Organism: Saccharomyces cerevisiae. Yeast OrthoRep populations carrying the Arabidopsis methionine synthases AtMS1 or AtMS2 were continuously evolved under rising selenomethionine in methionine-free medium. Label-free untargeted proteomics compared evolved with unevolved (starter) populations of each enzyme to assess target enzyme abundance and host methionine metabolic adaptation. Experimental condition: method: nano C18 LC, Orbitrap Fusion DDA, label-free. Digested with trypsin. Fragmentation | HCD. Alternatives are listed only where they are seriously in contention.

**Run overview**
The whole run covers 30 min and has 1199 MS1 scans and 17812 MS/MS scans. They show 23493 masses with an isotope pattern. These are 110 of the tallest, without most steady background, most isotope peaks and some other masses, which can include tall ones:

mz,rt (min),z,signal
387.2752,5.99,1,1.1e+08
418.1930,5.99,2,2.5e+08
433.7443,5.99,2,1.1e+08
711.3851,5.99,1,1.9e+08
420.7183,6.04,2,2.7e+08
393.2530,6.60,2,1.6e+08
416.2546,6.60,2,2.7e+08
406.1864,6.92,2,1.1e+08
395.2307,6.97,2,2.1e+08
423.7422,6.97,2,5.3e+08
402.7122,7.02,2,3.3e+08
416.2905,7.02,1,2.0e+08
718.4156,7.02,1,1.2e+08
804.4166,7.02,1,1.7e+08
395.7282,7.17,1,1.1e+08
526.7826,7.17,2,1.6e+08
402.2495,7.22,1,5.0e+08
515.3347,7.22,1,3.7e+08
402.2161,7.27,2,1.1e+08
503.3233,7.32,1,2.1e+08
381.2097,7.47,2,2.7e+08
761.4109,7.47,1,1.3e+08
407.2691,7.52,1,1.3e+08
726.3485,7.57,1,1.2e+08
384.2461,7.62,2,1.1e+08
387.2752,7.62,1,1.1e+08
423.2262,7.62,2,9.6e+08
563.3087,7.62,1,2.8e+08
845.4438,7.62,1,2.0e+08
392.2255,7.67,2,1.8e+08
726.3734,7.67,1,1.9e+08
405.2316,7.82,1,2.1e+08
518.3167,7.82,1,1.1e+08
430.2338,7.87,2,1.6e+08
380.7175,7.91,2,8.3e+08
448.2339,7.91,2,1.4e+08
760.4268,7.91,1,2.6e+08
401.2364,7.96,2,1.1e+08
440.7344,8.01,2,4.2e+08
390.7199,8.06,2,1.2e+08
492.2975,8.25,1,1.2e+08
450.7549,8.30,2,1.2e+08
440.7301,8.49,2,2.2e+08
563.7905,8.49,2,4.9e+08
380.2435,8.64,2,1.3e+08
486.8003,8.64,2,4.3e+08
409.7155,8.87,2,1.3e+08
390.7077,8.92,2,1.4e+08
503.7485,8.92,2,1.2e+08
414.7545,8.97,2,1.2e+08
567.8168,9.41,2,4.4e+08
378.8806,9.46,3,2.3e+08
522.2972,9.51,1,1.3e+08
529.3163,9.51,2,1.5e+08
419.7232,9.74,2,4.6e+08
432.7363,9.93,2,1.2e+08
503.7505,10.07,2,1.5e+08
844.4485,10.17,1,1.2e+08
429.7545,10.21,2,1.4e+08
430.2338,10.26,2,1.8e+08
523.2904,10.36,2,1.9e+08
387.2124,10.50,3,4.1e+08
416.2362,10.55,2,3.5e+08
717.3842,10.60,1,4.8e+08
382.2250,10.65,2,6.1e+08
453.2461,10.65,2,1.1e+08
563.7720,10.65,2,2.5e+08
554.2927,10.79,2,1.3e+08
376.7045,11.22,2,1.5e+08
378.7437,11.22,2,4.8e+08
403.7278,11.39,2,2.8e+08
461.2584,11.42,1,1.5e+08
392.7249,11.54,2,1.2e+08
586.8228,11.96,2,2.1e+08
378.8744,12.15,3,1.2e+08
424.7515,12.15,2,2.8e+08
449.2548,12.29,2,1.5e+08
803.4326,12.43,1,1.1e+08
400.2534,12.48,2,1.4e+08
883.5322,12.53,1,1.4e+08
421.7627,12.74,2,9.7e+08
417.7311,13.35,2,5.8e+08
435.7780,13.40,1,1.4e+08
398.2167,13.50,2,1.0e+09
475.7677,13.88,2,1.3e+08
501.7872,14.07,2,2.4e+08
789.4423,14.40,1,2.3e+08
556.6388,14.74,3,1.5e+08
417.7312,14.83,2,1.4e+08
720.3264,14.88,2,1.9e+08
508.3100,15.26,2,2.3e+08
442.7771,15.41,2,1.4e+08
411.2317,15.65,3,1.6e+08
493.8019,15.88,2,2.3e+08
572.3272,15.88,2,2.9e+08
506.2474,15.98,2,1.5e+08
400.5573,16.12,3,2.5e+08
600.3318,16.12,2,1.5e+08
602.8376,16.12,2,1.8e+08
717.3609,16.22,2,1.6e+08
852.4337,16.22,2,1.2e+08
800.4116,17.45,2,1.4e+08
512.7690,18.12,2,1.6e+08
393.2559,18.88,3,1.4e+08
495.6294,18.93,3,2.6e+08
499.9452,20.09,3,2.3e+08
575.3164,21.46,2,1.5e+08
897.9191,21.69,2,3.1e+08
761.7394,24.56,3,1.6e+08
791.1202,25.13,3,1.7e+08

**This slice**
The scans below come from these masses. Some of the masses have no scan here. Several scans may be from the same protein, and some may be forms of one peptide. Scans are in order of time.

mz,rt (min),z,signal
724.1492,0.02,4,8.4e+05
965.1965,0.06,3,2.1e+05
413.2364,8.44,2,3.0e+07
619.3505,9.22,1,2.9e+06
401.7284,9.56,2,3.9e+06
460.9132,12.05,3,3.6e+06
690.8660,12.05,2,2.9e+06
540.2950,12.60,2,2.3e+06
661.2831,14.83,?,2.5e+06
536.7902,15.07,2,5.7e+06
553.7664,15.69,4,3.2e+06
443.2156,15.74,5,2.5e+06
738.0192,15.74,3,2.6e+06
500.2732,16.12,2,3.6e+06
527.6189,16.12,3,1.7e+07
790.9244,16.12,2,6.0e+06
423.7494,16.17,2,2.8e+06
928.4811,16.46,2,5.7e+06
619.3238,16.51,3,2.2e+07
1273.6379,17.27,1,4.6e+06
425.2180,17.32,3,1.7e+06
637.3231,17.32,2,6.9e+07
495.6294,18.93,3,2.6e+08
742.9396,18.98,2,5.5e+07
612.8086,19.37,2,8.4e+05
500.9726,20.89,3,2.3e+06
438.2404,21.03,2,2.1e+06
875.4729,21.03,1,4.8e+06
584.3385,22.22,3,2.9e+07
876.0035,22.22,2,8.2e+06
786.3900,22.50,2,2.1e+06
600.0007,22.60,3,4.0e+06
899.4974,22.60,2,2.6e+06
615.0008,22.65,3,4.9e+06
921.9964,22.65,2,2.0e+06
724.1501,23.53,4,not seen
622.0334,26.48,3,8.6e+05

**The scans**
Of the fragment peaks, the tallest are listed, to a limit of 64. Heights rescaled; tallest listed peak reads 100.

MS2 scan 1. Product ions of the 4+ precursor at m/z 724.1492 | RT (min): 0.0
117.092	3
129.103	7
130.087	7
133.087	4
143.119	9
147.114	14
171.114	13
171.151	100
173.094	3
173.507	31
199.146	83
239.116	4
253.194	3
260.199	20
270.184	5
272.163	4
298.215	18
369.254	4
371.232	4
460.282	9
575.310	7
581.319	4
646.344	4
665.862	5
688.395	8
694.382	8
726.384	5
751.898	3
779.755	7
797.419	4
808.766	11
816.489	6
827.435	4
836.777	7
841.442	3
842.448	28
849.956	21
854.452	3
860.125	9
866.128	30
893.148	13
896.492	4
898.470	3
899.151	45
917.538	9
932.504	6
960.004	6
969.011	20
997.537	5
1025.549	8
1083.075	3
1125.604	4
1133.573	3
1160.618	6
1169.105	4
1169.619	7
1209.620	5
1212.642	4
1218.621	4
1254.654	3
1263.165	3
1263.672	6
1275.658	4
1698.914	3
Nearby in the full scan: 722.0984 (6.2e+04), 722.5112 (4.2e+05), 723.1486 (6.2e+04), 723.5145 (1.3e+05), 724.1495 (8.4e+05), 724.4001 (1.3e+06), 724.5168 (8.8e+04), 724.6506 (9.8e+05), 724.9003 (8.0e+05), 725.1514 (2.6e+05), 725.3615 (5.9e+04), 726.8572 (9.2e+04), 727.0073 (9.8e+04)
Fragment matches: y1-H2O at 129.103; y1-NH3 at 130.087; VA-CO internal at 143.119; y1 at 147.114; VA internal at 171.114; a2 at 171.151; AT internal at 173.094; b2 at 199.146; HT internal at 239.116; y2 at 260.199; VVA internal at 270.184; VAT internal at 272.163; b3 at 298.215; b4 at 369.254; y3-H2O at 371.232; y4 at 460.282; y5 at 575.310; y17^3 at 646.344; y6 at 688.395; y12^2 at 694.382; y13^2 at 751.898; y21^3 at 779.755; y22^3 at 808.766; y7 at 816.489; y15-NH3^2 at 841.442; y23^3 at 842.448; y15^2 at 849.956; y24^3 at 866.128; y25^3 at 899.151; y8 at 917.538; y17-H2O^2 at 960.004; y17^2 at 969.011; y18^2 at 1025.549; y20^2 at 1125.604; y10 at 1160.618; y22^2 at 1212.642; y23-NH3^2 at 1254.654; y23^2 at 1263.165; y23^2 iso1 at 1263.672; y15 at 1698.914
Rank 1: VVVATSSSLLHTPVDLNNETKLDAEIK
Match confidence: 0.99
From: 5-methyltetrahydropteroyltriglutamate--homocysteine methyltransferase (MET6, P05694)

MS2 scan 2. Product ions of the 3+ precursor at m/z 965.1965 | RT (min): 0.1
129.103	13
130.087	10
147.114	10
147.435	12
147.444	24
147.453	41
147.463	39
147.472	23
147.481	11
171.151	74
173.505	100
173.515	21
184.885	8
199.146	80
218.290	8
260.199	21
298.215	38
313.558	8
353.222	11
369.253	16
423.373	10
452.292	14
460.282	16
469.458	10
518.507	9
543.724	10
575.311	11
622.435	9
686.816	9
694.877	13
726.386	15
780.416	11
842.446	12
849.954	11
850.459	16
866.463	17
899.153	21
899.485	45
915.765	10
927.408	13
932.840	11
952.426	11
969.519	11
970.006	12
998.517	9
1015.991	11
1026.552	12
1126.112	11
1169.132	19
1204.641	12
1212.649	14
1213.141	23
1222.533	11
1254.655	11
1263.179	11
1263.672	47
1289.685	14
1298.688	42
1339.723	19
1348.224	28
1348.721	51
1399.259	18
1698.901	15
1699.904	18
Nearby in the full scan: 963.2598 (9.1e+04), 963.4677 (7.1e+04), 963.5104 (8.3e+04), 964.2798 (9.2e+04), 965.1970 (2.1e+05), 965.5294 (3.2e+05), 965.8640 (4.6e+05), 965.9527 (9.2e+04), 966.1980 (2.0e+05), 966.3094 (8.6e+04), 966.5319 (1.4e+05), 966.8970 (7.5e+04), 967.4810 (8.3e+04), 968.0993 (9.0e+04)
The same neutral mass as scan 1, at another charge and at about the same time. The peaks in common include that scan's y2, y4, y5, y15, y15^2, y22^2, y23^2 and y25^3.
Fragment matches: y1-H2O at 129.103; y1-NH3 at 130.087; y1 at 147.114; a2 at 171.151; b2 at 199.146; y2 at 260.199; b3 at 298.215; b4 at 369.253; b5-H2O at 452.292; y4 at 460.282; y5 at 575.311; y15^2 at 849.954; y15^2 iso1 at 850.459; y25^3 at 899.153; y25^3 iso1 at 899.485; y21^2 at 1169.132; y22^2 at 1212.649; y22^2 iso1 at 1213.141; y23-NH3^2 at 1254.655; y23^2 at 1263.179; y24-H2O^2 at 1289.685; y24^2 at 1298.688; y25-NH3^2 at 1339.723; y25^2 at 1348.224; y25^2 iso1 at 1348.721; y15 at 1698.901; y15 iso1 at 1699.904
Rank 1: VVVATSSSLLHTPVDLNNETKLDAEIK
Match confidence: 0.90
From: 5-methyltetrahydropteroyltriglutamate--homocysteine methyltransferase (MET6, P05694)

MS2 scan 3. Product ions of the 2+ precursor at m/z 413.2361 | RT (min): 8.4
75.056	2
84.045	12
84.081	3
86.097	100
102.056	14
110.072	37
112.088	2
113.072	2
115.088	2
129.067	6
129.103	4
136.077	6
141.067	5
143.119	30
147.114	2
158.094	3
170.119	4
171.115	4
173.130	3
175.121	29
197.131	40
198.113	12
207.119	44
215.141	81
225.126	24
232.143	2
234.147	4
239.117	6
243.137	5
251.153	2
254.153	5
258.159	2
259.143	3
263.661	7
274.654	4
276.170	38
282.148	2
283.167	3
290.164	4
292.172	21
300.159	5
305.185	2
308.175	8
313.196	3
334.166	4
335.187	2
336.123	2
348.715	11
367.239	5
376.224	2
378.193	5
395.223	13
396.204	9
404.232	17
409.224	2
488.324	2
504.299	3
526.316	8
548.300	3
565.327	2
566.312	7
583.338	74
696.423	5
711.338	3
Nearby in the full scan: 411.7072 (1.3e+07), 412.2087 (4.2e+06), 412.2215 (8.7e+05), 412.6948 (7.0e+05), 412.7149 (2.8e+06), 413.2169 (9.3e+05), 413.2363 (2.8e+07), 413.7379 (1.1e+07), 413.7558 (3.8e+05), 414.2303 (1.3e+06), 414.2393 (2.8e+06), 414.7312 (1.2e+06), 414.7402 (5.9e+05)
Fragment matches: immonium E-H2O at 84.045; immonium L/I at 86.097; a1 at 102.056; immonium H at 110.072; immonium R-NH3 at 112.088; LG-CO internal at 143.119; y1-NH3 at 158.094; LG internal at 171.115; y1 at 175.121; a2 at 215.141; b2-H2O at 225.126; HT internal at 239.117; b2 at 243.137; IH internal at 251.153; y2-H2O at 258.159; y2-NH3 at 259.143; y4^2 at 263.661; y2 at 276.170; b3-H2O at 282.148; y5-H2O^2 at 283.167; y5^2 at 292.172; b3 at 300.159; GIH internal at 308.175; y6^2 at 348.715; y3-H2O at 395.223; y3-NH3 at 396.204; parent-H2O^2 at 404.232; GIHT internal at 409.224; y4 at 526.316; y5-H2O at 565.327; y5-NH3 at 566.312; y5 at 583.338; y6 at 696.423
Rank 1: ELGIHTR
Match confidence: 0.98
From: 5-methyltetrahydropteroyltriglutamate--homocysteine methyltransferase (MET6, P05694)

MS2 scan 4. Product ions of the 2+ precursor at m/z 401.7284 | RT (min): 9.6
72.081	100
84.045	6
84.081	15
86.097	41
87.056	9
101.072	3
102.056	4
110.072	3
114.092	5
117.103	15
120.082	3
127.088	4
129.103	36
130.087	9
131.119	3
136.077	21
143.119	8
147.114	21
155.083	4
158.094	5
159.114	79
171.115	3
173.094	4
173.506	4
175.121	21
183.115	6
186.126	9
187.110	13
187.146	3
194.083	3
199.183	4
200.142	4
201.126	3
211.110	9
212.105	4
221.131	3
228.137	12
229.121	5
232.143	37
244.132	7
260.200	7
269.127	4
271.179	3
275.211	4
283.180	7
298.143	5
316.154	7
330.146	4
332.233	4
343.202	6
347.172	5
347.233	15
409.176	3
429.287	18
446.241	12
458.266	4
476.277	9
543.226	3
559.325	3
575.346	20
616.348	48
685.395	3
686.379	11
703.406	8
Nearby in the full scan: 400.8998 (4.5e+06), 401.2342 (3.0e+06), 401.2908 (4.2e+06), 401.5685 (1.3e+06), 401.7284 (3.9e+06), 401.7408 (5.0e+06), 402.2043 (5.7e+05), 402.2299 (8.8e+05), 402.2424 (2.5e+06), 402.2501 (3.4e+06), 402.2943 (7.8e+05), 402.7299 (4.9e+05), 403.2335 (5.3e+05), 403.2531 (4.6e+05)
Fragment matches: immonium V at 72.081; immonium L/I at 86.097; GI-CO internal at 143.119; y1-NH3 at 158.094; a2 at 159.114; GI internal at 171.115; y1 at 175.121; b2 at 187.110; y2 at 232.143; b3 at 244.132; y3-NH3 at 330.146; y3 at 347.172; y4 at 446.241; y5 at 559.325; y6 at 616.348
Rank 1: SVGIVDGR
Match confidence: 0.99
From: 5-methyltetrahydropteroyltriglutamate--homocysteine methyltransferase (MET6, P05694)

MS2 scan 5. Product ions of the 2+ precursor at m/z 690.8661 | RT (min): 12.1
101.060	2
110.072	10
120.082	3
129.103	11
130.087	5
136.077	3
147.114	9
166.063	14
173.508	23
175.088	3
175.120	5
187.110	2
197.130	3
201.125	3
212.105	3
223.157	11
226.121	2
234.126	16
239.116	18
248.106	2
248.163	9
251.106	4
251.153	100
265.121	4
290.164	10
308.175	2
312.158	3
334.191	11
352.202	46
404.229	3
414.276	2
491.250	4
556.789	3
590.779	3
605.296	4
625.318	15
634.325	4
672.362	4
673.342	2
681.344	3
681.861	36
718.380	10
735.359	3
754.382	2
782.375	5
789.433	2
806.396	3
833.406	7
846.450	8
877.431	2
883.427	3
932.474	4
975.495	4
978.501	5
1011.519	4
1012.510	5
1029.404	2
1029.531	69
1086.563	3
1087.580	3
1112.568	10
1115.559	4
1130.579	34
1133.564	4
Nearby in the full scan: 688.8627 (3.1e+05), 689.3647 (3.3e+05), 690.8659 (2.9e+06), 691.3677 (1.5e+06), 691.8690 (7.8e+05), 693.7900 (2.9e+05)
Fragment matches: immonium H at 110.072; y1-H2O at 129.103; y1-NH3 at 130.087; y1 at 147.114; PV internal at 197.130; a2 at 223.157; HT internal at 239.116; y2 at 248.163; b2 at 251.153; PVD internal at 312.158; b3-H2O at 334.191; b3 at 352.202; y4 at 491.250; y10-H2O^2 at 556.789; y5 at 605.296; y11-H2O^2 at 625.318; y11^2 at 634.325; parent-H2O^2 at 681.861; y6 at 718.380; y7 at 833.406; y8 at 932.474; y9-H2O at 1011.519; y9-NH3 at 1012.510; y9 at 1029.531; y10-H2O at 1112.568; b10-H2O at 1115.559; y10 at 1130.579; b10 at 1133.564
Rank 1: LHTPVDLNNETK
Match confidence: 0.99
From: 5-methyltetrahydropteroyltriglutamate--homocysteine methyltransferase (MET6, P05694)

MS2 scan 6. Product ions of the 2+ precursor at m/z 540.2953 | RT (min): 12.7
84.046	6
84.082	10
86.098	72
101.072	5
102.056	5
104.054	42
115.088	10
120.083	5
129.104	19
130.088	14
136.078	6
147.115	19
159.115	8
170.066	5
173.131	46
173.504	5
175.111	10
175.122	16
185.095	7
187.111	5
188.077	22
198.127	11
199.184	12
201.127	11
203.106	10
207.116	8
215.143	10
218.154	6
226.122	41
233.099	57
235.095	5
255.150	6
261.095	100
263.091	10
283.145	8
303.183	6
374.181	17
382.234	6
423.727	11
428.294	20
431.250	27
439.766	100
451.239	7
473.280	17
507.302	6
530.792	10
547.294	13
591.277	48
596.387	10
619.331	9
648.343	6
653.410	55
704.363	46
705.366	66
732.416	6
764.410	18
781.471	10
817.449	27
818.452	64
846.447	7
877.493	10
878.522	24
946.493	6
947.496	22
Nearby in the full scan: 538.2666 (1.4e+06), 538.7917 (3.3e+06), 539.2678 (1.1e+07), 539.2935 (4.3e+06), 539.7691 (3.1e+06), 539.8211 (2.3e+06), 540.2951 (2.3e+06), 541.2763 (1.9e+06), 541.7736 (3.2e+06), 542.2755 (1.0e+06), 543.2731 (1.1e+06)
Fragment matches: immonium Q-NH3 at 84.046; immonium K-NH3 at 84.082; immonium L/I at 86.098; immonium Q at 101.072; immonium F at 120.083; y1-H2O at 129.104; y1-NH3 at 130.088; y1 at 147.115; a2 at 175.111; b2-H2O at 185.095; b2 at 203.106; y4 at 473.280; y7 at 764.410; y8 at 877.493
Rank 1: TTIGSFPQTK
Match confidence: 0.80
From: 5-methyltetrahydropteroyltriglutamate--homocysteine methyltransferase (MET6, P05694), if the peptide is right

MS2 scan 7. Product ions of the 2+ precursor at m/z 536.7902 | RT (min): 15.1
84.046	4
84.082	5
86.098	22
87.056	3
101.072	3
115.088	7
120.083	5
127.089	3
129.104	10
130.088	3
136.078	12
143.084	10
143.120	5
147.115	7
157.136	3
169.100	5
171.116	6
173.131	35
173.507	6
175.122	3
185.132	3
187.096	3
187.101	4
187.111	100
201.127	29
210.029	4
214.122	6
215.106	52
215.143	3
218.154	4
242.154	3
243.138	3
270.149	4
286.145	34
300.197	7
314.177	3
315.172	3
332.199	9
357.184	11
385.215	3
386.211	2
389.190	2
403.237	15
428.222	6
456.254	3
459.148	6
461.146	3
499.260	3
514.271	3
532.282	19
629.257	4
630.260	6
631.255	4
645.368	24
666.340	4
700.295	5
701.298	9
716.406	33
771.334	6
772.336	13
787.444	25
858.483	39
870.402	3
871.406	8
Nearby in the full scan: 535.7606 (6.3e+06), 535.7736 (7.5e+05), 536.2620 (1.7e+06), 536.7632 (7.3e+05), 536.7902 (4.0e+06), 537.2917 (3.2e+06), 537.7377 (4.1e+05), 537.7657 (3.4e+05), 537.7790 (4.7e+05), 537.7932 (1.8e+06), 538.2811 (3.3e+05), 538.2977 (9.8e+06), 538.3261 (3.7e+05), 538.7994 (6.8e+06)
Fragment matches: immonium E-H2O at 84.046; immonium K-NH3 at 84.082; immonium L/I at 86.098; immonium N at 87.056; AA-CO internal at 115.088; y1-H2O at 129.104; y1-NH3 at 130.088; AA internal at 143.084; VA-CO internal at 143.120; y1 at 147.115; AL-CO internal at 157.136; VA internal at 171.116; AL internal at 185.132; a2 at 187.111; y2-NH3 at 201.127; AAA internal at 214.122; b2 at 215.106; LE-CO internal at 215.143; y2 at 218.154; VAA internal at 242.154; LE internal at 243.138; b3 at 286.145; ALE internal at 314.177; y3-NH3 at 315.172; y3 at 332.199; b4 at 357.184; AALE internal at 385.215; y4-NH3 at 386.211; y4 at 403.237; b5 at 428.222; y5-H2O at 514.271; y5 at 532.282; y6 at 645.368; y7 at 716.406; y8 at 787.444; y9 at 858.483
Rank 1: DVAAALEANAK
Match confidence: 0.99
From: 5-methyltetrahydropteroyltriglutamate--homocysteine methyltransferase (MET6, P05694)

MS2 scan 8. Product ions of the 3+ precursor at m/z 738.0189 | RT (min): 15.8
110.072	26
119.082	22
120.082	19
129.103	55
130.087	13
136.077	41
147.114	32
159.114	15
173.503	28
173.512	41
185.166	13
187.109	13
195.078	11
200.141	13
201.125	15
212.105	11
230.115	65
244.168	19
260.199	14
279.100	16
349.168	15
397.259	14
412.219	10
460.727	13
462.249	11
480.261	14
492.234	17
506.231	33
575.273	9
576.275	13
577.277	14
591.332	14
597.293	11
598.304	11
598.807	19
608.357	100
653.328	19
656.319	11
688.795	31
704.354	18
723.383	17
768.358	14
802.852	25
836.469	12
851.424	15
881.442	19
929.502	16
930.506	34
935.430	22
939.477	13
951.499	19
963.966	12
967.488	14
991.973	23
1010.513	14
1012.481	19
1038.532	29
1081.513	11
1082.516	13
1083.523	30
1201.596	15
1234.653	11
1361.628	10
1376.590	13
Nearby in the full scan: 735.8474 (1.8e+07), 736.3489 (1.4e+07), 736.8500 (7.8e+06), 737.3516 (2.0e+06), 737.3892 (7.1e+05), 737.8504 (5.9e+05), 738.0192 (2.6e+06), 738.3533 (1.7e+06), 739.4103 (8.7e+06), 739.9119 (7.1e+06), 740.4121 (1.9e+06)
Fragment matches: immonium H at 110.072; immonium F at 120.082; y1-H2O at 129.103; y1-NH3 at 130.087; immonium Y at 136.077; y1 at 147.114; b2-H2O at 212.105; b2 at 230.115; y2 at 260.199; PNH internal at 349.168; y3 at 397.259; b4-H2O at 462.249; b4 at 480.261; b8^2 at 506.231; y5-NH3 at 591.332; y5 at 608.357; b11^2 at 688.795; b6 at 704.354; y6 at 723.383; b13^2 at 802.852; y7 at 836.469; b7 at 851.424; y15^2 at 935.430; y8 at 951.499; y16^2 at 991.973; y9 at 1038.532; y10 at 1201.596; y11 at 1361.628; b11 at 1376.590
Rank 1: TQIHSHFC[+57.0215]YSDLDPNHIK
Match confidence: 0.99
From: 5-methyltetrahydropteroyltriglutamate--homocysteine methyltransferase (MET6, P05694)

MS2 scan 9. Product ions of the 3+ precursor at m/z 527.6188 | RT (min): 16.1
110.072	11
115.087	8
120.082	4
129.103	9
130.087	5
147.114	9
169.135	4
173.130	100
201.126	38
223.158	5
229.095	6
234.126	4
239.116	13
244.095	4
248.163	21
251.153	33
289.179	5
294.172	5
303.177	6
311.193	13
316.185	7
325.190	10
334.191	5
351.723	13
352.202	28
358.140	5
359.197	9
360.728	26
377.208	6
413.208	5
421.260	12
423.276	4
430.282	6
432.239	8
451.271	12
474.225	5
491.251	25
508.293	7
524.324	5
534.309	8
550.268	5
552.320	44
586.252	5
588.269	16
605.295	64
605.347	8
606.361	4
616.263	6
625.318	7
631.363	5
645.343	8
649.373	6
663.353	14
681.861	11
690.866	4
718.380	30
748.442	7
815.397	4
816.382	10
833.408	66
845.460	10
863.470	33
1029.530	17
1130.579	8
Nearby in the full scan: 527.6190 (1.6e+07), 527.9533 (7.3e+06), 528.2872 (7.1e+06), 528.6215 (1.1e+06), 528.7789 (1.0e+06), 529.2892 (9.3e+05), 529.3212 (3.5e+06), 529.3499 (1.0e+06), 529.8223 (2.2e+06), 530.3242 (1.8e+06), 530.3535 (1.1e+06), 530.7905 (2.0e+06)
Against scan 5, this peptide measures about 200.12 Da heavier. Recurring here: scan 5's y1, y2, y4, y5, y6, y7, y9 and y10. Shifted by that mass: that scan's b2 to 451.271 (b4 here), b3 to 552.320 (b5 here).
Fragment matches: immonium H at 110.072; y1-H2O at 129.103; y1-NH3 at 130.087; y1 at 147.114; a2 at 173.130; b2 at 201.126; LH-CO internal at 223.158; NN internal at 229.095; HT internal at 239.116; NE internal at 244.095; y2 at 248.163; LH internal at 251.153; b6-H2O^2 at 316.185; b6^2 at 325.190; LHT-H2O internal at 334.191; LHT internal at 352.202; NNE internal at 358.140; y3-H2O at 359.197; y3 at 377.208; TPVD internal at 413.208; a4 at 423.276; b8^2 at 432.239; b4 at 451.271; y4-NH3 at 474.225; y4 at 491.251; a5 at 524.324; b5-H2O at 534.309; b5 at 552.320; y5-NH3 at 588.269; y5 at 605.295; y11-H2O^2 at 625.318; b6-H2O at 631.363; b6 at 649.373; y12-H2O^2 at 681.861; y12^2 at 690.866; y6 at 718.380; b7 at 748.442; y7-H2O at 815.397; y7-NH3 at 816.382; y7 at 833.408; b8-H2O at 845.460; b8 at 863.470; y9 at 1029.530; y10 at 1130.579
Rank 1: SLLHTPVDLNNETK
Match confidence: 0.99
From: 5-methyltetrahydropteroyltriglutamate--homocysteine methyltransferase (MET6, P05694)

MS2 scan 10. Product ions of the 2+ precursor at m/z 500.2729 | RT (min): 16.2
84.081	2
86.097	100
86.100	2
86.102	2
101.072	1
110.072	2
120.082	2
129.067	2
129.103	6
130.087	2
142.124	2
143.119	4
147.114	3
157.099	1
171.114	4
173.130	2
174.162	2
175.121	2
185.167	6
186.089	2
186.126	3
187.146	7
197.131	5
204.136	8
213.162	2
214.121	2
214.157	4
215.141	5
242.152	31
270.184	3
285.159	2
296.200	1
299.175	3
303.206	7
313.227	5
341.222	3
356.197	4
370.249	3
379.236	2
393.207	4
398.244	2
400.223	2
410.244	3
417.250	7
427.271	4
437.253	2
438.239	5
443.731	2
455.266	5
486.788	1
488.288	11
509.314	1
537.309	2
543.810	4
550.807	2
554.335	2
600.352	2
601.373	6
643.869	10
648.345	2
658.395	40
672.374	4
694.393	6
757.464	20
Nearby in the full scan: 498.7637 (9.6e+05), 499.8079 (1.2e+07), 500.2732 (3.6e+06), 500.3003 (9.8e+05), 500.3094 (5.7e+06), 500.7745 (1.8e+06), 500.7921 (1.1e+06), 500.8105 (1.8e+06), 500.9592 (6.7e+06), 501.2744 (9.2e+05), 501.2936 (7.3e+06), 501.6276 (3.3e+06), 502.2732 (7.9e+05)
Fragment matches: immonium K-NH3 at 84.081; immonium L/I at 86.097; immonium H at 110.072; y1-H2O at 129.103; y1-NH3 at 130.087; y1 at 147.114; a2 at 187.146; b2-H2O at 197.131; b2 at 215.141; y7^2 at 393.207; y4-H2O at 400.223; y8^2 at 443.731; y6 at 648.345
Rank 1: LTHMVEAAK
Match confidence: 0.50
From: 5-methyltetrahydropteroyltriglutamate--homocysteine methyltransferase (MET6, P05694), if the peptide is right

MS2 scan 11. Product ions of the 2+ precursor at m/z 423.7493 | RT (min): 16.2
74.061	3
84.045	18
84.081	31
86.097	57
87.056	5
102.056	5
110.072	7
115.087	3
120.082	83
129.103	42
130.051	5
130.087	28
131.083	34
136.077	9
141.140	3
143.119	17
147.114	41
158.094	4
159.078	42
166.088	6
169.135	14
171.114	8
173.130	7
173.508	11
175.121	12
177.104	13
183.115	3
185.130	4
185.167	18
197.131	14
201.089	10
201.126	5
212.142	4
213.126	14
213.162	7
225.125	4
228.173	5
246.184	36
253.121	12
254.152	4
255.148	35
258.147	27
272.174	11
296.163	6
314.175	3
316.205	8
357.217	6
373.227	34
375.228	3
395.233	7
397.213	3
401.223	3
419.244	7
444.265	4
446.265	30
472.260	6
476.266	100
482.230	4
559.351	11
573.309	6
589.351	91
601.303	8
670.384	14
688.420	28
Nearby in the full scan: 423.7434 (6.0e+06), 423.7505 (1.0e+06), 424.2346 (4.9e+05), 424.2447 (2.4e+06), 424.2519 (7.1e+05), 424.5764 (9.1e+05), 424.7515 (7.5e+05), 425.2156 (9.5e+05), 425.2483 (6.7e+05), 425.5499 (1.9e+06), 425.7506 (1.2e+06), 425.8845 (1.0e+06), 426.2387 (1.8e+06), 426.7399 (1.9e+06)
Fragment matches: immonium L/I at 86.097; immonium F at 120.082; a2 at 131.083; AV-CO internal at 143.119; y1-NH3 at 158.094; b2 at 159.078; AV internal at 171.114; y1 at 175.121; VL-CO internal at 185.167; VL internal at 213.162; y2-NH3 at 255.148; b3 at 258.147; y2 at 272.174; y3 at 419.244; y4 at 476.266; y5 at 589.351; y6 at 688.420
Rank 1: SAVLGFPR
Match confidence: 0.99
From: 5-methyltetrahydropteroyltriglutamate--homocysteine methyltransferase (MET6, P05694)

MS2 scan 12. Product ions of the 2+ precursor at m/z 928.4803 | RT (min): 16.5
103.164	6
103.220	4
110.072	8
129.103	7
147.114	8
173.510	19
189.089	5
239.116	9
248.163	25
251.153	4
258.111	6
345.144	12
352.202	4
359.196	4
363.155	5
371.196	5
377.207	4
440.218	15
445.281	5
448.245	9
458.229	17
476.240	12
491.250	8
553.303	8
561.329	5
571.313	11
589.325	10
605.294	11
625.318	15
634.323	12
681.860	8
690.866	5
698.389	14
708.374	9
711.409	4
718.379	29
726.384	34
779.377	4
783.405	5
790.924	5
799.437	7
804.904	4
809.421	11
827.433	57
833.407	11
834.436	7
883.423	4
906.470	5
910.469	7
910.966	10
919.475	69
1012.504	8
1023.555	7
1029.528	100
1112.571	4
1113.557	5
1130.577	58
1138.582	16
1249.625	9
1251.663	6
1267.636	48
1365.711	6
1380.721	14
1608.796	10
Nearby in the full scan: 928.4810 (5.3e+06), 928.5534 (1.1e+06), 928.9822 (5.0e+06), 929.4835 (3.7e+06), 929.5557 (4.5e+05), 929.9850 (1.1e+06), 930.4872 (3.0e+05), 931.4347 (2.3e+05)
Relative to scan 9, this peptide measures about 275.11 Da heavier. Shared peaks include that scan's y3, y4, y5, y6, y7, y9, y10 and y12^2. Moved by the same mass: scan 9's b2 to 476.240 (b5 here), b4 to 726.384 (b7 here), b5 to 827.433 (b8 here), b7 to 1023.555 (b10 here), b8 to 1138.582 (b11 here).
Fragment matches: immonium H at 110.072; y1-H2O at 129.103; y1 at 147.114; b2 at 189.089; HT internal at 239.116; y2 at 248.163; LH internal at 251.153; b3-H2O at 258.111; b4-H2O at 345.144; LHT internal at 352.202; y3-H2O at 359.196; b4 at 363.155; y3 at 377.207; a5 at 448.245; b5-H2O at 458.229; b5 at 476.240; y4 at 491.250; a6 at 561.329; b6-H2O at 571.313; b6 at 589.325; y5 at 605.294; y11-H2O^2 at 625.318; y11^2 at 634.323; y12-H2O^2 at 681.860; y12^2 at 690.866; a7 at 698.389; b7-H2O at 708.374; y6 at 718.379; b7 at 726.384; y14^2 at 790.924; a8 at 799.437; b15^2 at 804.904; b8-H2O at 809.421; b8 at 827.433; y7 at 833.407; y15^2 at 834.436; b9-H2O at 906.470; parent-H2O^2 at 919.475; y9-NH3 at 1012.504; b10 at 1023.555; y9 at 1029.528; y10-H2O at 1112.571; y10-NH3 at 1113.557; y10 at 1130.577; b11 at 1138.582; y11-H2O at 1249.625; b12 at 1251.663; y11 at 1267.636; b13 at 1365.711; y12 at 1380.721; b15 at 1608.796
Rank 1: TSSSLLHTPVDLNNETK
Match confidence: 0.99
From: 5-methyltetrahydropteroyltriglutamate--homocysteine methyltransferase (MET6, P05694)

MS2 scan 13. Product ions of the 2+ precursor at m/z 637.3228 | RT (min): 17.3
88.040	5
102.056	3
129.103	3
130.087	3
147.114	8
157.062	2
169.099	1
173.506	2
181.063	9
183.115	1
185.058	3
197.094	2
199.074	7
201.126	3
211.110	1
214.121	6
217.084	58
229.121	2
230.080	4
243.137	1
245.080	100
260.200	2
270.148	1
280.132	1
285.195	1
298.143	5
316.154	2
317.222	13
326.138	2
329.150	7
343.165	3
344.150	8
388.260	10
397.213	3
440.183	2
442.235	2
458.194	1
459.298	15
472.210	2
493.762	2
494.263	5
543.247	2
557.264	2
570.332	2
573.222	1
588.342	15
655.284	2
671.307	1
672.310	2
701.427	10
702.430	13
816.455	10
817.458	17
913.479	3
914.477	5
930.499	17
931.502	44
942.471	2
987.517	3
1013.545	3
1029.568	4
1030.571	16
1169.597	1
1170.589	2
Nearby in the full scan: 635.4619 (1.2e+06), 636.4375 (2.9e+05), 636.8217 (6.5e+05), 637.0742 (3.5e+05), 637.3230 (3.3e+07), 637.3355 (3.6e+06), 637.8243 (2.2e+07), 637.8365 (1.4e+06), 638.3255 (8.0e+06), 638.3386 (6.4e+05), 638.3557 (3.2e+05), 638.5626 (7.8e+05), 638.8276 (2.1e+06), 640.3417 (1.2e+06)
Fragment matches: a1 at 88.040; immonium E at 102.056; y1-H2O at 129.103; y1-NH3 at 130.087; y1 at 147.114; EV-CO internal at 201.126; EV-H2O internal at 211.110; VN internal at 214.121; a2 at 217.084; EV internal at 229.121; ND internal at 230.080; LE internal at 243.137; b2 at 245.080; y2 at 260.200; a3 at 316.154; y3 at 317.222; b3-H2O at 326.138; VND internal at 329.150; EVN internal at 343.165; b3 at 344.150; y4 at 388.260; b4-H2O at 440.183; VNDL internal at 442.235; b4 at 458.194; y5 at 459.298; NDLE internal at 472.210; y6-H2O at 570.332; b5 at 573.222; y6 at 588.342; y7 at 701.427; y8 at 816.455; y9-NH3 at 913.479; y9 at 930.499; y10 at 1029.568
Rank 1: DEVNDLEAAGIK
Match confidence: 0.99
From: 5-methyltetrahydropteroyltriglutamate--homocysteine methyltransferase (MET6, P05694)

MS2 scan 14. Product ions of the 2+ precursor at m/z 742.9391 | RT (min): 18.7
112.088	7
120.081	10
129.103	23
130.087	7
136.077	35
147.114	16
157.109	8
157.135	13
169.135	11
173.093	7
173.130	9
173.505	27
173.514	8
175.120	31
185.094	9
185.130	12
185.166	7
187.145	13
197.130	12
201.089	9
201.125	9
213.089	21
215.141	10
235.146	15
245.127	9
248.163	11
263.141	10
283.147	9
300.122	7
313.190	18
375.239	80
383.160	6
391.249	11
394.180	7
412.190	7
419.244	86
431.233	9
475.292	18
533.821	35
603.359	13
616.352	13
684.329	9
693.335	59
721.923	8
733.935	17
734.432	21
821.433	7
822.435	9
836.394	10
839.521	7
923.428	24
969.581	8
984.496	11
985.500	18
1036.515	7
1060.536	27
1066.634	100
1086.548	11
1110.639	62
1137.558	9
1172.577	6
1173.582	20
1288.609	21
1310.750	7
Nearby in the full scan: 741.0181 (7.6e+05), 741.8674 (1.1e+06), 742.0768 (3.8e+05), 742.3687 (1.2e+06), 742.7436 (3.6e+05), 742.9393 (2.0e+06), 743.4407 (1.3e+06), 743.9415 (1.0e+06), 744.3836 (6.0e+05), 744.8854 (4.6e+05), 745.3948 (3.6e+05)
Fragment matches: immonium R-NH3 at 112.088; immonium Y at 136.077; y1-H2O at 157.109; LS-CO internal at 173.130; y1 at 175.120; LS internal at 201.125; a2 at 235.146; b2 at 263.141; y3 at 375.239; a3 at 391.249; b3 at 419.244; y10^2 at 533.821; b11-H2O^2 at 603.359; parent-H2O^2 at 733.935; parent-NH3^2 at 734.432; b7 at 839.521; y9 at 969.581; y10 at 1066.634; b10 at 1110.639; b12 at 1310.750
Rank 1: YVRPPIIVGDLSR
Match confidence: 0.99
From: 5-methyltetrahydropteroyltriglutamate--homocysteine methyltransferase (MET6, P05694)

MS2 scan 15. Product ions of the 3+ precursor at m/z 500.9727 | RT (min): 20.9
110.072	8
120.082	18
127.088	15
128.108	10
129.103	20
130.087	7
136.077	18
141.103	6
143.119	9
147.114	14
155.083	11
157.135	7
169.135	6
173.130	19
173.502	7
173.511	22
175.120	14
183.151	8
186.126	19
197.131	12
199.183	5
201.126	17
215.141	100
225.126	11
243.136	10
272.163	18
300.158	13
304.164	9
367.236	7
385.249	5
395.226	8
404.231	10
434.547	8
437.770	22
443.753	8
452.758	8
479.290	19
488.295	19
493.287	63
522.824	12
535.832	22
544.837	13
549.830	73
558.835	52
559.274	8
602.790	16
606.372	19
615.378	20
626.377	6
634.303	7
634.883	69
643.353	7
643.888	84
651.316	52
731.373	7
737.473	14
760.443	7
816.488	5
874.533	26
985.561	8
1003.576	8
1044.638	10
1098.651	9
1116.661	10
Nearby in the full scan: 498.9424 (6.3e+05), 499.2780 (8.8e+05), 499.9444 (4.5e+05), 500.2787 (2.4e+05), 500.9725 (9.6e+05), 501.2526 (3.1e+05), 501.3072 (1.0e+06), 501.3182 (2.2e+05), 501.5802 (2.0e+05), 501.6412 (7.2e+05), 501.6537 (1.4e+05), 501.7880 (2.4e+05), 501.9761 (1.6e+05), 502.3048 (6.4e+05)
Fragment matches: immonium H at 110.072; GP-CO internal at 127.088; GP internal at 155.083; y2-H2O at 197.131; y2 at 215.141; b2-H2O at 225.126; b2 at 243.136; y3 at 272.163; b3 at 300.158; y4-H2O at 367.236; y4 at 385.249; b7^2 at 404.231; b8-H2O^2 at 443.753; b8^2 at 452.758; b9-H2O^2 at 493.287; y10-H2O^2 at 535.832; y10^2 at 544.837; b10-H2O^2 at 549.830; b10^2 at 558.835; b11-H2O^2 at 606.372; b11^2 at 615.378; b12-H2O^2 at 634.883; b12^2 at 643.888; b9-H2O at 985.561; b9 at 1003.576; b10-H2O at 1098.651; b10 at 1116.661
Rank 1: ELGIHTRPVLLGPV
Match confidence: 0.99
From: 5-methyltetrahydropteroyltriglutamate--homocysteine methyltransferase (MET6, P05694)

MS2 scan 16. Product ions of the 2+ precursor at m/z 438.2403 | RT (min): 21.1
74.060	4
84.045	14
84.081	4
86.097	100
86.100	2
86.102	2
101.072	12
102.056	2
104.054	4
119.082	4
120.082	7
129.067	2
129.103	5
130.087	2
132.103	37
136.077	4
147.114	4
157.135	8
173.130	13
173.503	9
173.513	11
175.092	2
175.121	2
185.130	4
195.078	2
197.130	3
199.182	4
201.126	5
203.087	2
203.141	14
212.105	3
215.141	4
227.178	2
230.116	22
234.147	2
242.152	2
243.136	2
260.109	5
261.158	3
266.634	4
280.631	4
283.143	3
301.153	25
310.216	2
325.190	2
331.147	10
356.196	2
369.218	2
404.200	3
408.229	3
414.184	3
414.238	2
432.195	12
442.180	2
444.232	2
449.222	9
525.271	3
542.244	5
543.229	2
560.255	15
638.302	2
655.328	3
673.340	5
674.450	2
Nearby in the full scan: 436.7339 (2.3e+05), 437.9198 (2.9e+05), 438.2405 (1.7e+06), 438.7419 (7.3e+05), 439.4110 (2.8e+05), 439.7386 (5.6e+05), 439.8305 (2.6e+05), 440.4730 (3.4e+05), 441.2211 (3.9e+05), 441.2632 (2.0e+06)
Fragment matches: a1 at 74.060; immonium Q-NH3 at 84.045; immonium L/I at 86.097; immonium Q at 101.072; immonium M at 104.054; y1 at 132.103; AM-CO internal at 175.092; y2-H2O at 185.130; AM internal at 203.087; y2 at 203.141; b2-H2O at 212.105; b2 at 230.116; QL internal at 242.152; MQ internal at 260.109; b3-H2O at 283.143; b3 at 301.153; QAM internal at 331.147; a4 at 404.200; b4-H2O at 414.184; b4 at 432.195; AMQL internal at 444.232; b5-H2O at 542.244; b5-NH3 at 543.229; b5 at 560.255; b6-H2O at 655.328; b6 at 673.340
Rank 1: TQAMQLAL
Match confidence: 0.99
From: 5-methyltetrahydropteroyltriglutamate--homocysteine methyltransferase (MET6, P05694)

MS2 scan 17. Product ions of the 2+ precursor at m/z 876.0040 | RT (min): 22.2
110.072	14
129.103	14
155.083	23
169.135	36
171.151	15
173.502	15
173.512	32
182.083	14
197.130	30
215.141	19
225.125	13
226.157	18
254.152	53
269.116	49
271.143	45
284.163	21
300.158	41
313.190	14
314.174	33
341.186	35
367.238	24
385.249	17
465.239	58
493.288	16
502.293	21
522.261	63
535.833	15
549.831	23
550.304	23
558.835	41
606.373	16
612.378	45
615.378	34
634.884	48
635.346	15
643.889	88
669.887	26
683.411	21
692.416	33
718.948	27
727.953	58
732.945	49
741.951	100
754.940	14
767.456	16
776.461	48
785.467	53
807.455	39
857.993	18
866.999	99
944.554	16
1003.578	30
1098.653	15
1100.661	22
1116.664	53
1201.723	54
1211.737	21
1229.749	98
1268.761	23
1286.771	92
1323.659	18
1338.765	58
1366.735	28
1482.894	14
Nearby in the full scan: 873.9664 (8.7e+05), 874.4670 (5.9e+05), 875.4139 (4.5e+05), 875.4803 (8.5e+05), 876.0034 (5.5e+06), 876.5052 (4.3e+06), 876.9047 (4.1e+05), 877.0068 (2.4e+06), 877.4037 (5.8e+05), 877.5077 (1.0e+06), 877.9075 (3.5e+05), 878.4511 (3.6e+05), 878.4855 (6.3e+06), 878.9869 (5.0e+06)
Relative to scan 15, the neutral mass is about 250.10 Da heavier. Shared peaks include scan 15's b3, b9, b10, b10^2, b11^2 and b12^2. Shifted by that mass, divided by the ion's charge: that scan's y2 to 465.239 (y4 here), y3 to 522.261 (y5 here), y4 to 635.346 (y6 here), y10^2 to 669.887 (y12^2 here).
Fragment matches: immonium H at 110.072; GP internal at 155.083; PV-CO internal at 169.135; y1 at 182.083; PV internal at 197.130; a2 at 215.141; b2-H2O at 225.125; GPV internal at 254.152; y2 at 269.116; PVS internal at 284.163; b3 at 300.158; GPVS internal at 341.186; LGPV internal at 367.238; y4 at 465.239; b9-H2O^2 at 493.288; b9^2 at 502.293; y5 at 522.261; b10-H2O^2 at 549.831; b5 at 550.304; b10^2 at 558.835; b11-H2O^2 at 606.373; b11^2 at 615.378; b12-H2O^2 at 634.884; y6 at 635.346; b12^2 at 643.889; y12^2 at 669.887; b13-H2O^2 at 683.411; b13^2 at 692.416; b14-H2O^2 at 732.945; b14^2 at 741.951; y14^2 at 754.940; b15-H2O^2 at 776.461; b15^2 at 785.467; b7 at 807.455; parent-H2O^2 at 866.999; y9 at 944.554; b9 at 1003.578; b10-H2O at 1098.653; y10 at 1100.661; b10 at 1116.664; b11-H2O at 1211.737; b11 at 1229.749; b12-H2O at 1268.761; b12 at 1286.771; y12 at 1338.765; b14 at 1482.894
Rank 1: ELGIHTRPVLLGPVSY
Match confidence: 0.99
From: 5-methyltetrahydropteroyltriglutamate--homocysteine methyltransferase (MET6, P05694)

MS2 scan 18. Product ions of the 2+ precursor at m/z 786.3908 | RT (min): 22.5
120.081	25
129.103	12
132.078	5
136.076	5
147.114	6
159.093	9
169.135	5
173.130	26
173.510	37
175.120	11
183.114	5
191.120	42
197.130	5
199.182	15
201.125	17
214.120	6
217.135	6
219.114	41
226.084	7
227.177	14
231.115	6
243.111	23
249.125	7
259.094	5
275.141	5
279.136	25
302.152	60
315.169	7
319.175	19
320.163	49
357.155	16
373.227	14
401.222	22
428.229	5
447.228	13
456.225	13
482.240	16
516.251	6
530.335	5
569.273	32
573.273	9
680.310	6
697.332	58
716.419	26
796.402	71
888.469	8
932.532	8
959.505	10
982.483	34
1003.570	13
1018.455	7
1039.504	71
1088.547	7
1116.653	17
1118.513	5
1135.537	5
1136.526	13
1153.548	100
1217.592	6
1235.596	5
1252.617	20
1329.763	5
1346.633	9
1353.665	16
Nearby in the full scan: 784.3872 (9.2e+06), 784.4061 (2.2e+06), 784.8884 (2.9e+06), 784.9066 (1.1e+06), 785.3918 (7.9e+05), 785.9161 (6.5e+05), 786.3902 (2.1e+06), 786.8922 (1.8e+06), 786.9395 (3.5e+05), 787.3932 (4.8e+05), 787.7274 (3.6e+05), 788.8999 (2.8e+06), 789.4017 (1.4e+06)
Fragment matches: immonium F at 120.081; immonium Y at 136.076; immonium W at 159.093; TV-CO internal at 173.130; y1 at 175.120; TV-H2O internal at 183.114; a2 at 191.120; TV internal at 201.125; VN internal at 214.120; b2 at 219.114; FT-H2O internal at 231.115; FT internal at 249.125; b3-H2O at 302.152; TVN internal at 315.169; y3 at 319.175; b3 at 320.163; b4-H2O at 401.222; y4 at 482.240; b5-NH3 at 516.251; y5 at 569.273; b6-NH3 at 573.273; y6-NH3 at 680.310; y6 at 697.332; y7 at 796.402; y8 at 982.483; y9 at 1039.504; y10-H2O at 1135.537; y10-NH3 at 1136.526; y10 at 1153.548; b11-H2O at 1235.596; y11 at 1252.617; y12 at 1353.665
Rank 1: AFTVNGWVQSYGSR
Match confidence: 0.99
From: 5-methyltetrahydropteroyltriglutamate--homocysteine methyltransferase (MET6, P05694)

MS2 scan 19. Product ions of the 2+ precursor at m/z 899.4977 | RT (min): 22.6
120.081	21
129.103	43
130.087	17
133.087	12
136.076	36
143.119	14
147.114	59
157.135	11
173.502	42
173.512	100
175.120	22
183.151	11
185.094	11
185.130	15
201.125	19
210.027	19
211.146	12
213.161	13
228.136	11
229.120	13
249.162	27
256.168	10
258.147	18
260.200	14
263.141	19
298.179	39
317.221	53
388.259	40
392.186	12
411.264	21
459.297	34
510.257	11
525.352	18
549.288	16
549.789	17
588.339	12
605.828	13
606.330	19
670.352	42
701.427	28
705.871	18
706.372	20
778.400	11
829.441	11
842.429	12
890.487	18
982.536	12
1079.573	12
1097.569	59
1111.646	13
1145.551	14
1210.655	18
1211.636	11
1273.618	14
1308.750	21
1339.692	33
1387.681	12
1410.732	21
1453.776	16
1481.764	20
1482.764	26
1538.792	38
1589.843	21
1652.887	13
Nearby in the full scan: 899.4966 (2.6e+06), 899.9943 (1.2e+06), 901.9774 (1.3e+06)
Relative to scan 13, the neutral mass is about 524.35 Da heavier. The peaks in common include that scan's y1, y2, y3, y4, y5, y6 and y7. Moved by the same mass: scan 13's b4 to 982.536 (b9 here), b5 to 1097.569 (b10 here).
Fragment matches: y1-H2O at 129.103; y1-NH3 at 130.087; y1 at 147.114; a2 at 157.135; b2 at 185.130; EV-CO internal at 201.125; EV internal at 229.120; b3 at 256.168; y2 at 260.200; y3 at 317.221; y4 at 388.259; y5 at 459.297; b5 at 525.352; b10^2 at 549.288; b10^2 iso1 at 549.789; y6 at 588.339; b11^2 at 605.828; b11^2 iso1 at 606.330; b12^2 at 670.352; y7 at 701.427; b13^2 at 705.871; y13-H2O^2 at 706.372; parent-H2O^2 at 890.487; b9 at 982.536; b10 at 1097.569; b11 at 1210.655; b12 at 1339.692; b13 at 1410.732; a14 at 1453.776; b14 at 1481.764; b14 iso1 at 1482.764; b15 at 1538.792
Rank 1: ALALRDEVNDLEAAGIK
Match confidence: 0.99
From: 5-methyltetrahydropteroyltriglutamate--homocysteine methyltransferase (MET6, P05694)

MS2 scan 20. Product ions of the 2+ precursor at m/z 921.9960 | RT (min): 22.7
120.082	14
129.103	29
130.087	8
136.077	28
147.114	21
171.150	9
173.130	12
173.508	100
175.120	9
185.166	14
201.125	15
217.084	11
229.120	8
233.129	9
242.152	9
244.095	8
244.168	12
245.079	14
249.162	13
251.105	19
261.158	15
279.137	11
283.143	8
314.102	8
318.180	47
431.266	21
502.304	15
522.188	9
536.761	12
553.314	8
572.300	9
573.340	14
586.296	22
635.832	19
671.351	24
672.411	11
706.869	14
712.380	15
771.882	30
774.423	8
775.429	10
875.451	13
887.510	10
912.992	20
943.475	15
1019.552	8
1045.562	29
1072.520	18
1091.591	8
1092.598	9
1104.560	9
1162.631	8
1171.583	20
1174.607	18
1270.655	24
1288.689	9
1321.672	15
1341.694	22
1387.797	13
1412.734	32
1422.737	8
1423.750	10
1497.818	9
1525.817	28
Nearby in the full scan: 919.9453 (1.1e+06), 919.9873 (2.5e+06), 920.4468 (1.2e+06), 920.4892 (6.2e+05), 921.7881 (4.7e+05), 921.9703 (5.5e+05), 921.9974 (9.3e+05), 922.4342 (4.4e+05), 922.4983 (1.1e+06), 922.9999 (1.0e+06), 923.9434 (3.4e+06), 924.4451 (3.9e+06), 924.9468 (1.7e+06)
Fragment matches: immonium F at 120.082; y1-H2O at 129.103; y1-NH3 at 130.087; y1 at 147.114; EV-CO internal at 201.125; DE-CO internal at 217.084; EV internal at 229.120; VAA internal at 242.152; DE internal at 245.079; y2 at 261.158; y3 at 318.180; y4 at 431.266; y5 at 502.304; b9^2 at 536.761; b5 at 553.314; y6 at 573.340; b10^2 at 586.296; b11^2 at 635.832; b12^2 at 671.351; y7 at 672.411; b13^2 at 706.869; parent-H2O^2 at 912.992; b8 at 943.475; b9 at 1072.520; y11 at 1162.631; b10 at 1171.583; b11 at 1270.655; b12 at 1341.694; b13 at 1412.734; a14 at 1497.818; b14 at 1525.817
Rank 1: VRAPEQFDEVVAAIGNK
Match confidence: 0.99
From: 5-methyltetrahydropteroyltriglutamate--homocysteine methyltransferase (MET6, P05694)

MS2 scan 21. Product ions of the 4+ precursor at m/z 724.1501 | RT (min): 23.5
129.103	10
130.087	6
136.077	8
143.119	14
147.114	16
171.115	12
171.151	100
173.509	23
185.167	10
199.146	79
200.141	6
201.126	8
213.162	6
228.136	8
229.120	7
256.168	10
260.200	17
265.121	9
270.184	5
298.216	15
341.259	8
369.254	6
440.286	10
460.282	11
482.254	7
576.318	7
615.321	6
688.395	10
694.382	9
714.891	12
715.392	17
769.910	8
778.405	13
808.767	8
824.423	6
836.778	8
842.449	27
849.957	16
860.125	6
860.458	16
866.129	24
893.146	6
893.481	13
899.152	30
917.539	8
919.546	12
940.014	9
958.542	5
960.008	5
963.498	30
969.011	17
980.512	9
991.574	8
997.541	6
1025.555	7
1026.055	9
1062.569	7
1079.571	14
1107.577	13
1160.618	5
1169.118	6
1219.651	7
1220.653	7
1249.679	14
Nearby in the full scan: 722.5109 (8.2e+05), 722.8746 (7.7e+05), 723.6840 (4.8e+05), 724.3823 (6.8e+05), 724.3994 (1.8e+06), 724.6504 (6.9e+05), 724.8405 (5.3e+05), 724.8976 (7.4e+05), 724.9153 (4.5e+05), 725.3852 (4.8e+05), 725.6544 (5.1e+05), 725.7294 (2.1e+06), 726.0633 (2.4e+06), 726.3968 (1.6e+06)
The same precursor as scan 1, but 24 min later. The peaks in common include scan 1's y12^2, y15^2, y17^2, y18^2, y22^3, y23^3, y24^3 and y25^3.
Fragment matches: y1-H2O at 129.103; y1-NH3 at 130.087; VA-CO internal at 143.119; y1 at 147.114; VA internal at 171.115; a2 at 171.151; b2 at 199.146; LN-CO internal at 200.141; SL internal at 201.126; LN internal at 228.136; DL internal at 229.120; y2 at 260.200; VVA internal at 270.184; b3 at 298.216; a4 at 341.259; b4 at 369.254; y4 at 460.282; y6 at 688.395; y12^2 at 694.382; y22^3 at 808.767; y23^3 at 842.449; y15^2 at 849.957; y24^3 at 866.129; y25^3 at 899.152; y8 at 917.539; y17-H2O^2 at 960.008; y17^2 at 969.011; b19-NH3^2 at 980.512; y18^2 at 1025.555; y18^2 iso1 at 1026.055; y10 at 1160.618
Rank 1: VVVATSSSLLHTPVDLNNETKLDAEIK
Match confidence: 0.99
From: 5-methyltetrahydropteroyltriglutamate--homocysteine methyltransferase (MET6, P05694)

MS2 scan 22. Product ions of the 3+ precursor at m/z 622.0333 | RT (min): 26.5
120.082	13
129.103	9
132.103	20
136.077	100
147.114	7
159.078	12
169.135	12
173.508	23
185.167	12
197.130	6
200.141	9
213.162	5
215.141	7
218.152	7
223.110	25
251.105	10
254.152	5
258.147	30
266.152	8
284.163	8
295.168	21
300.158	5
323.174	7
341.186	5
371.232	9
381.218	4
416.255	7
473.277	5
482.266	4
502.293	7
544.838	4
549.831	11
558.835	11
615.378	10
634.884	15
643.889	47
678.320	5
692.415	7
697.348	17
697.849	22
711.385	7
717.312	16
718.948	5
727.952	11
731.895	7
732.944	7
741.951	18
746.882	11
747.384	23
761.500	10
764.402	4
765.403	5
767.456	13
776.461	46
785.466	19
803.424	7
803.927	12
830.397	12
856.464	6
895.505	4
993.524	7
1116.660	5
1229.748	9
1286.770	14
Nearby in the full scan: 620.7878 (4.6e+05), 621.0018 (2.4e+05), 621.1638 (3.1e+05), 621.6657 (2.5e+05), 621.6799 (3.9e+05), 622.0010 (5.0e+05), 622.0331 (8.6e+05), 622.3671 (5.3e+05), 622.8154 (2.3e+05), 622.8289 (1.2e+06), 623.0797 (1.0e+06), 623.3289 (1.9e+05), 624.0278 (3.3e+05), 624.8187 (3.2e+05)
Against scan 17, this peptide measures about 113.08 Da heavier. Recurring here: that scan's b10^2, b11, b11^2, b12, b12^2, b13^2, b14^2 and b15^2. Shifted by that mass: that scan's y1 to 295.168 (y2 here).
Fragment matches: y1 at 132.103; immonium Y at 136.077; PV-CO internal at 169.135; VL-CO internal at 185.167; PV internal at 197.130; VL internal at 213.162; a2 at 215.141; SY-CO internal at 223.110; SY internal at 251.105; GPV internal at 254.152; PVS-H2O internal at 266.152; PVS internal at 284.163; y2 at 295.168; b3 at 300.158; GPVS internal at 341.186; b9^2 at 502.293; b10-H2O^2 at 549.831; b10^2 at 558.835; b11^2 at 615.378; b12-H2O^2 at 634.884; b12^2 at 643.889; b13^2 at 692.415; b14-H2O^2 at 732.944; b14^2 at 741.951; b15-H2O^2 at 776.461; b15^2 at 785.466; b10 at 1116.660; b11 at 1229.748; b12 at 1286.770
Rank 1: ELGIHTRPVLLGPVSYL
Match confidence: 0.99
From: 5-methyltetrahydropteroyltriglutamate--homocysteine methyltransferase (MET6, P05694)

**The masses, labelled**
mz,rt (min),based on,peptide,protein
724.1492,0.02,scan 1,VVVATSSSLLHTPVDLNNETKLDAEIK,MET6
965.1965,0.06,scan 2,VVVATSSSLLHTPVDLNNETKLDAEIK,MET6
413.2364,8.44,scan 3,ELGIHTR,MET6
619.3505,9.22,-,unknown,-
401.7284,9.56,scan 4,SVGIVDGR,MET6
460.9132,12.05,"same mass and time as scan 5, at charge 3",LHTPVDLNNETK,MET6
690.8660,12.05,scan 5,LHTPVDLNNETK,MET6
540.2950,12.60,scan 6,TTIGSFPQTK (uncertain),"MET6, if the peptide is right"
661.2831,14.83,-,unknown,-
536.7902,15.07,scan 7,DVAAALEANAK,MET6
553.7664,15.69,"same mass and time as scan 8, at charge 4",TQIHSHFC[+57.0215]YSDLDPNHIK,MET6
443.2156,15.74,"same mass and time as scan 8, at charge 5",TQIHSHFC[+57.0215]YSDLDPNHIK,MET6
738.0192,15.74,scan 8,TQIHSHFC[+57.0215]YSDLDPNHIK,MET6
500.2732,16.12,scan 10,LTHMVEAAK (only a guess),"MET6, if the peptide is right"
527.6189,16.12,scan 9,SLLHTPVDLNNETK,MET6
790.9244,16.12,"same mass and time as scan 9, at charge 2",SLLHTPVDLNNETK,MET6
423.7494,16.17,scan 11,SAVLGFPR,MET6
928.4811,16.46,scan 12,TSSSLLHTPVDLNNETK,MET6
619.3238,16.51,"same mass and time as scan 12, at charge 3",TSSSLLHTPVDLNNETK,MET6
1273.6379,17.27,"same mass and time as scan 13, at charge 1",DEVNDLEAAGIK,MET6
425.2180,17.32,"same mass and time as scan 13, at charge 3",DEVNDLEAAGIK,MET6
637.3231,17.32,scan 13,DEVNDLEAAGIK,MET6
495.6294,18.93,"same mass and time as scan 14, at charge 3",YVRPPIIVGDLSR,MET6
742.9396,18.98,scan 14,YVRPPIIVGDLSR,MET6
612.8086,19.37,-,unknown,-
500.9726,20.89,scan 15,ELGIHTRPVLLGPV,MET6
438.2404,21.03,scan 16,TQAMQLAL,MET6
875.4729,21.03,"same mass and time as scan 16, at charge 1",TQAMQLAL,MET6
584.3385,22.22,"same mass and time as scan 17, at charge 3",ELGIHTRPVLLGPVSY,MET6
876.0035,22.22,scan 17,ELGIHTRPVLLGPVSY,MET6
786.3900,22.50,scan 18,AFTVNGWVQSYGSR,MET6
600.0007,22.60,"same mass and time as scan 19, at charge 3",ALALRDEVNDLEAAGIK,MET6
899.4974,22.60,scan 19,ALALRDEVNDLEAAGIK,MET6
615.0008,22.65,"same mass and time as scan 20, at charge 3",VRAPEQFDEVVAAIGNK,MET6
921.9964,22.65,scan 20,VRAPEQFDEVVAAIGNK,MET6
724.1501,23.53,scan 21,VVVATSSSLLHTPVDLNNETKLDAEIK,MET6
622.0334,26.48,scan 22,ELGIHTRPVLLGPVSYL,MET6

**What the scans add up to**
- Scans 1, 2, 3, 4, 5, 7, 8, 9, 11, 12, 13, 14, 15, 16, 17, 18, 19, 20, 21 and 22: 18 peptides of 5-methyltetrahydropteroyltriglutamate--homocysteine methyltransferase (MET6, P05694). These scans cover residues 4-11, 156-172, 276-292, 296-303, 329-355, 379-389, 515-541, 585-607 and 650-667 of its 767 residues. Scans 6 and 10 may belong here too.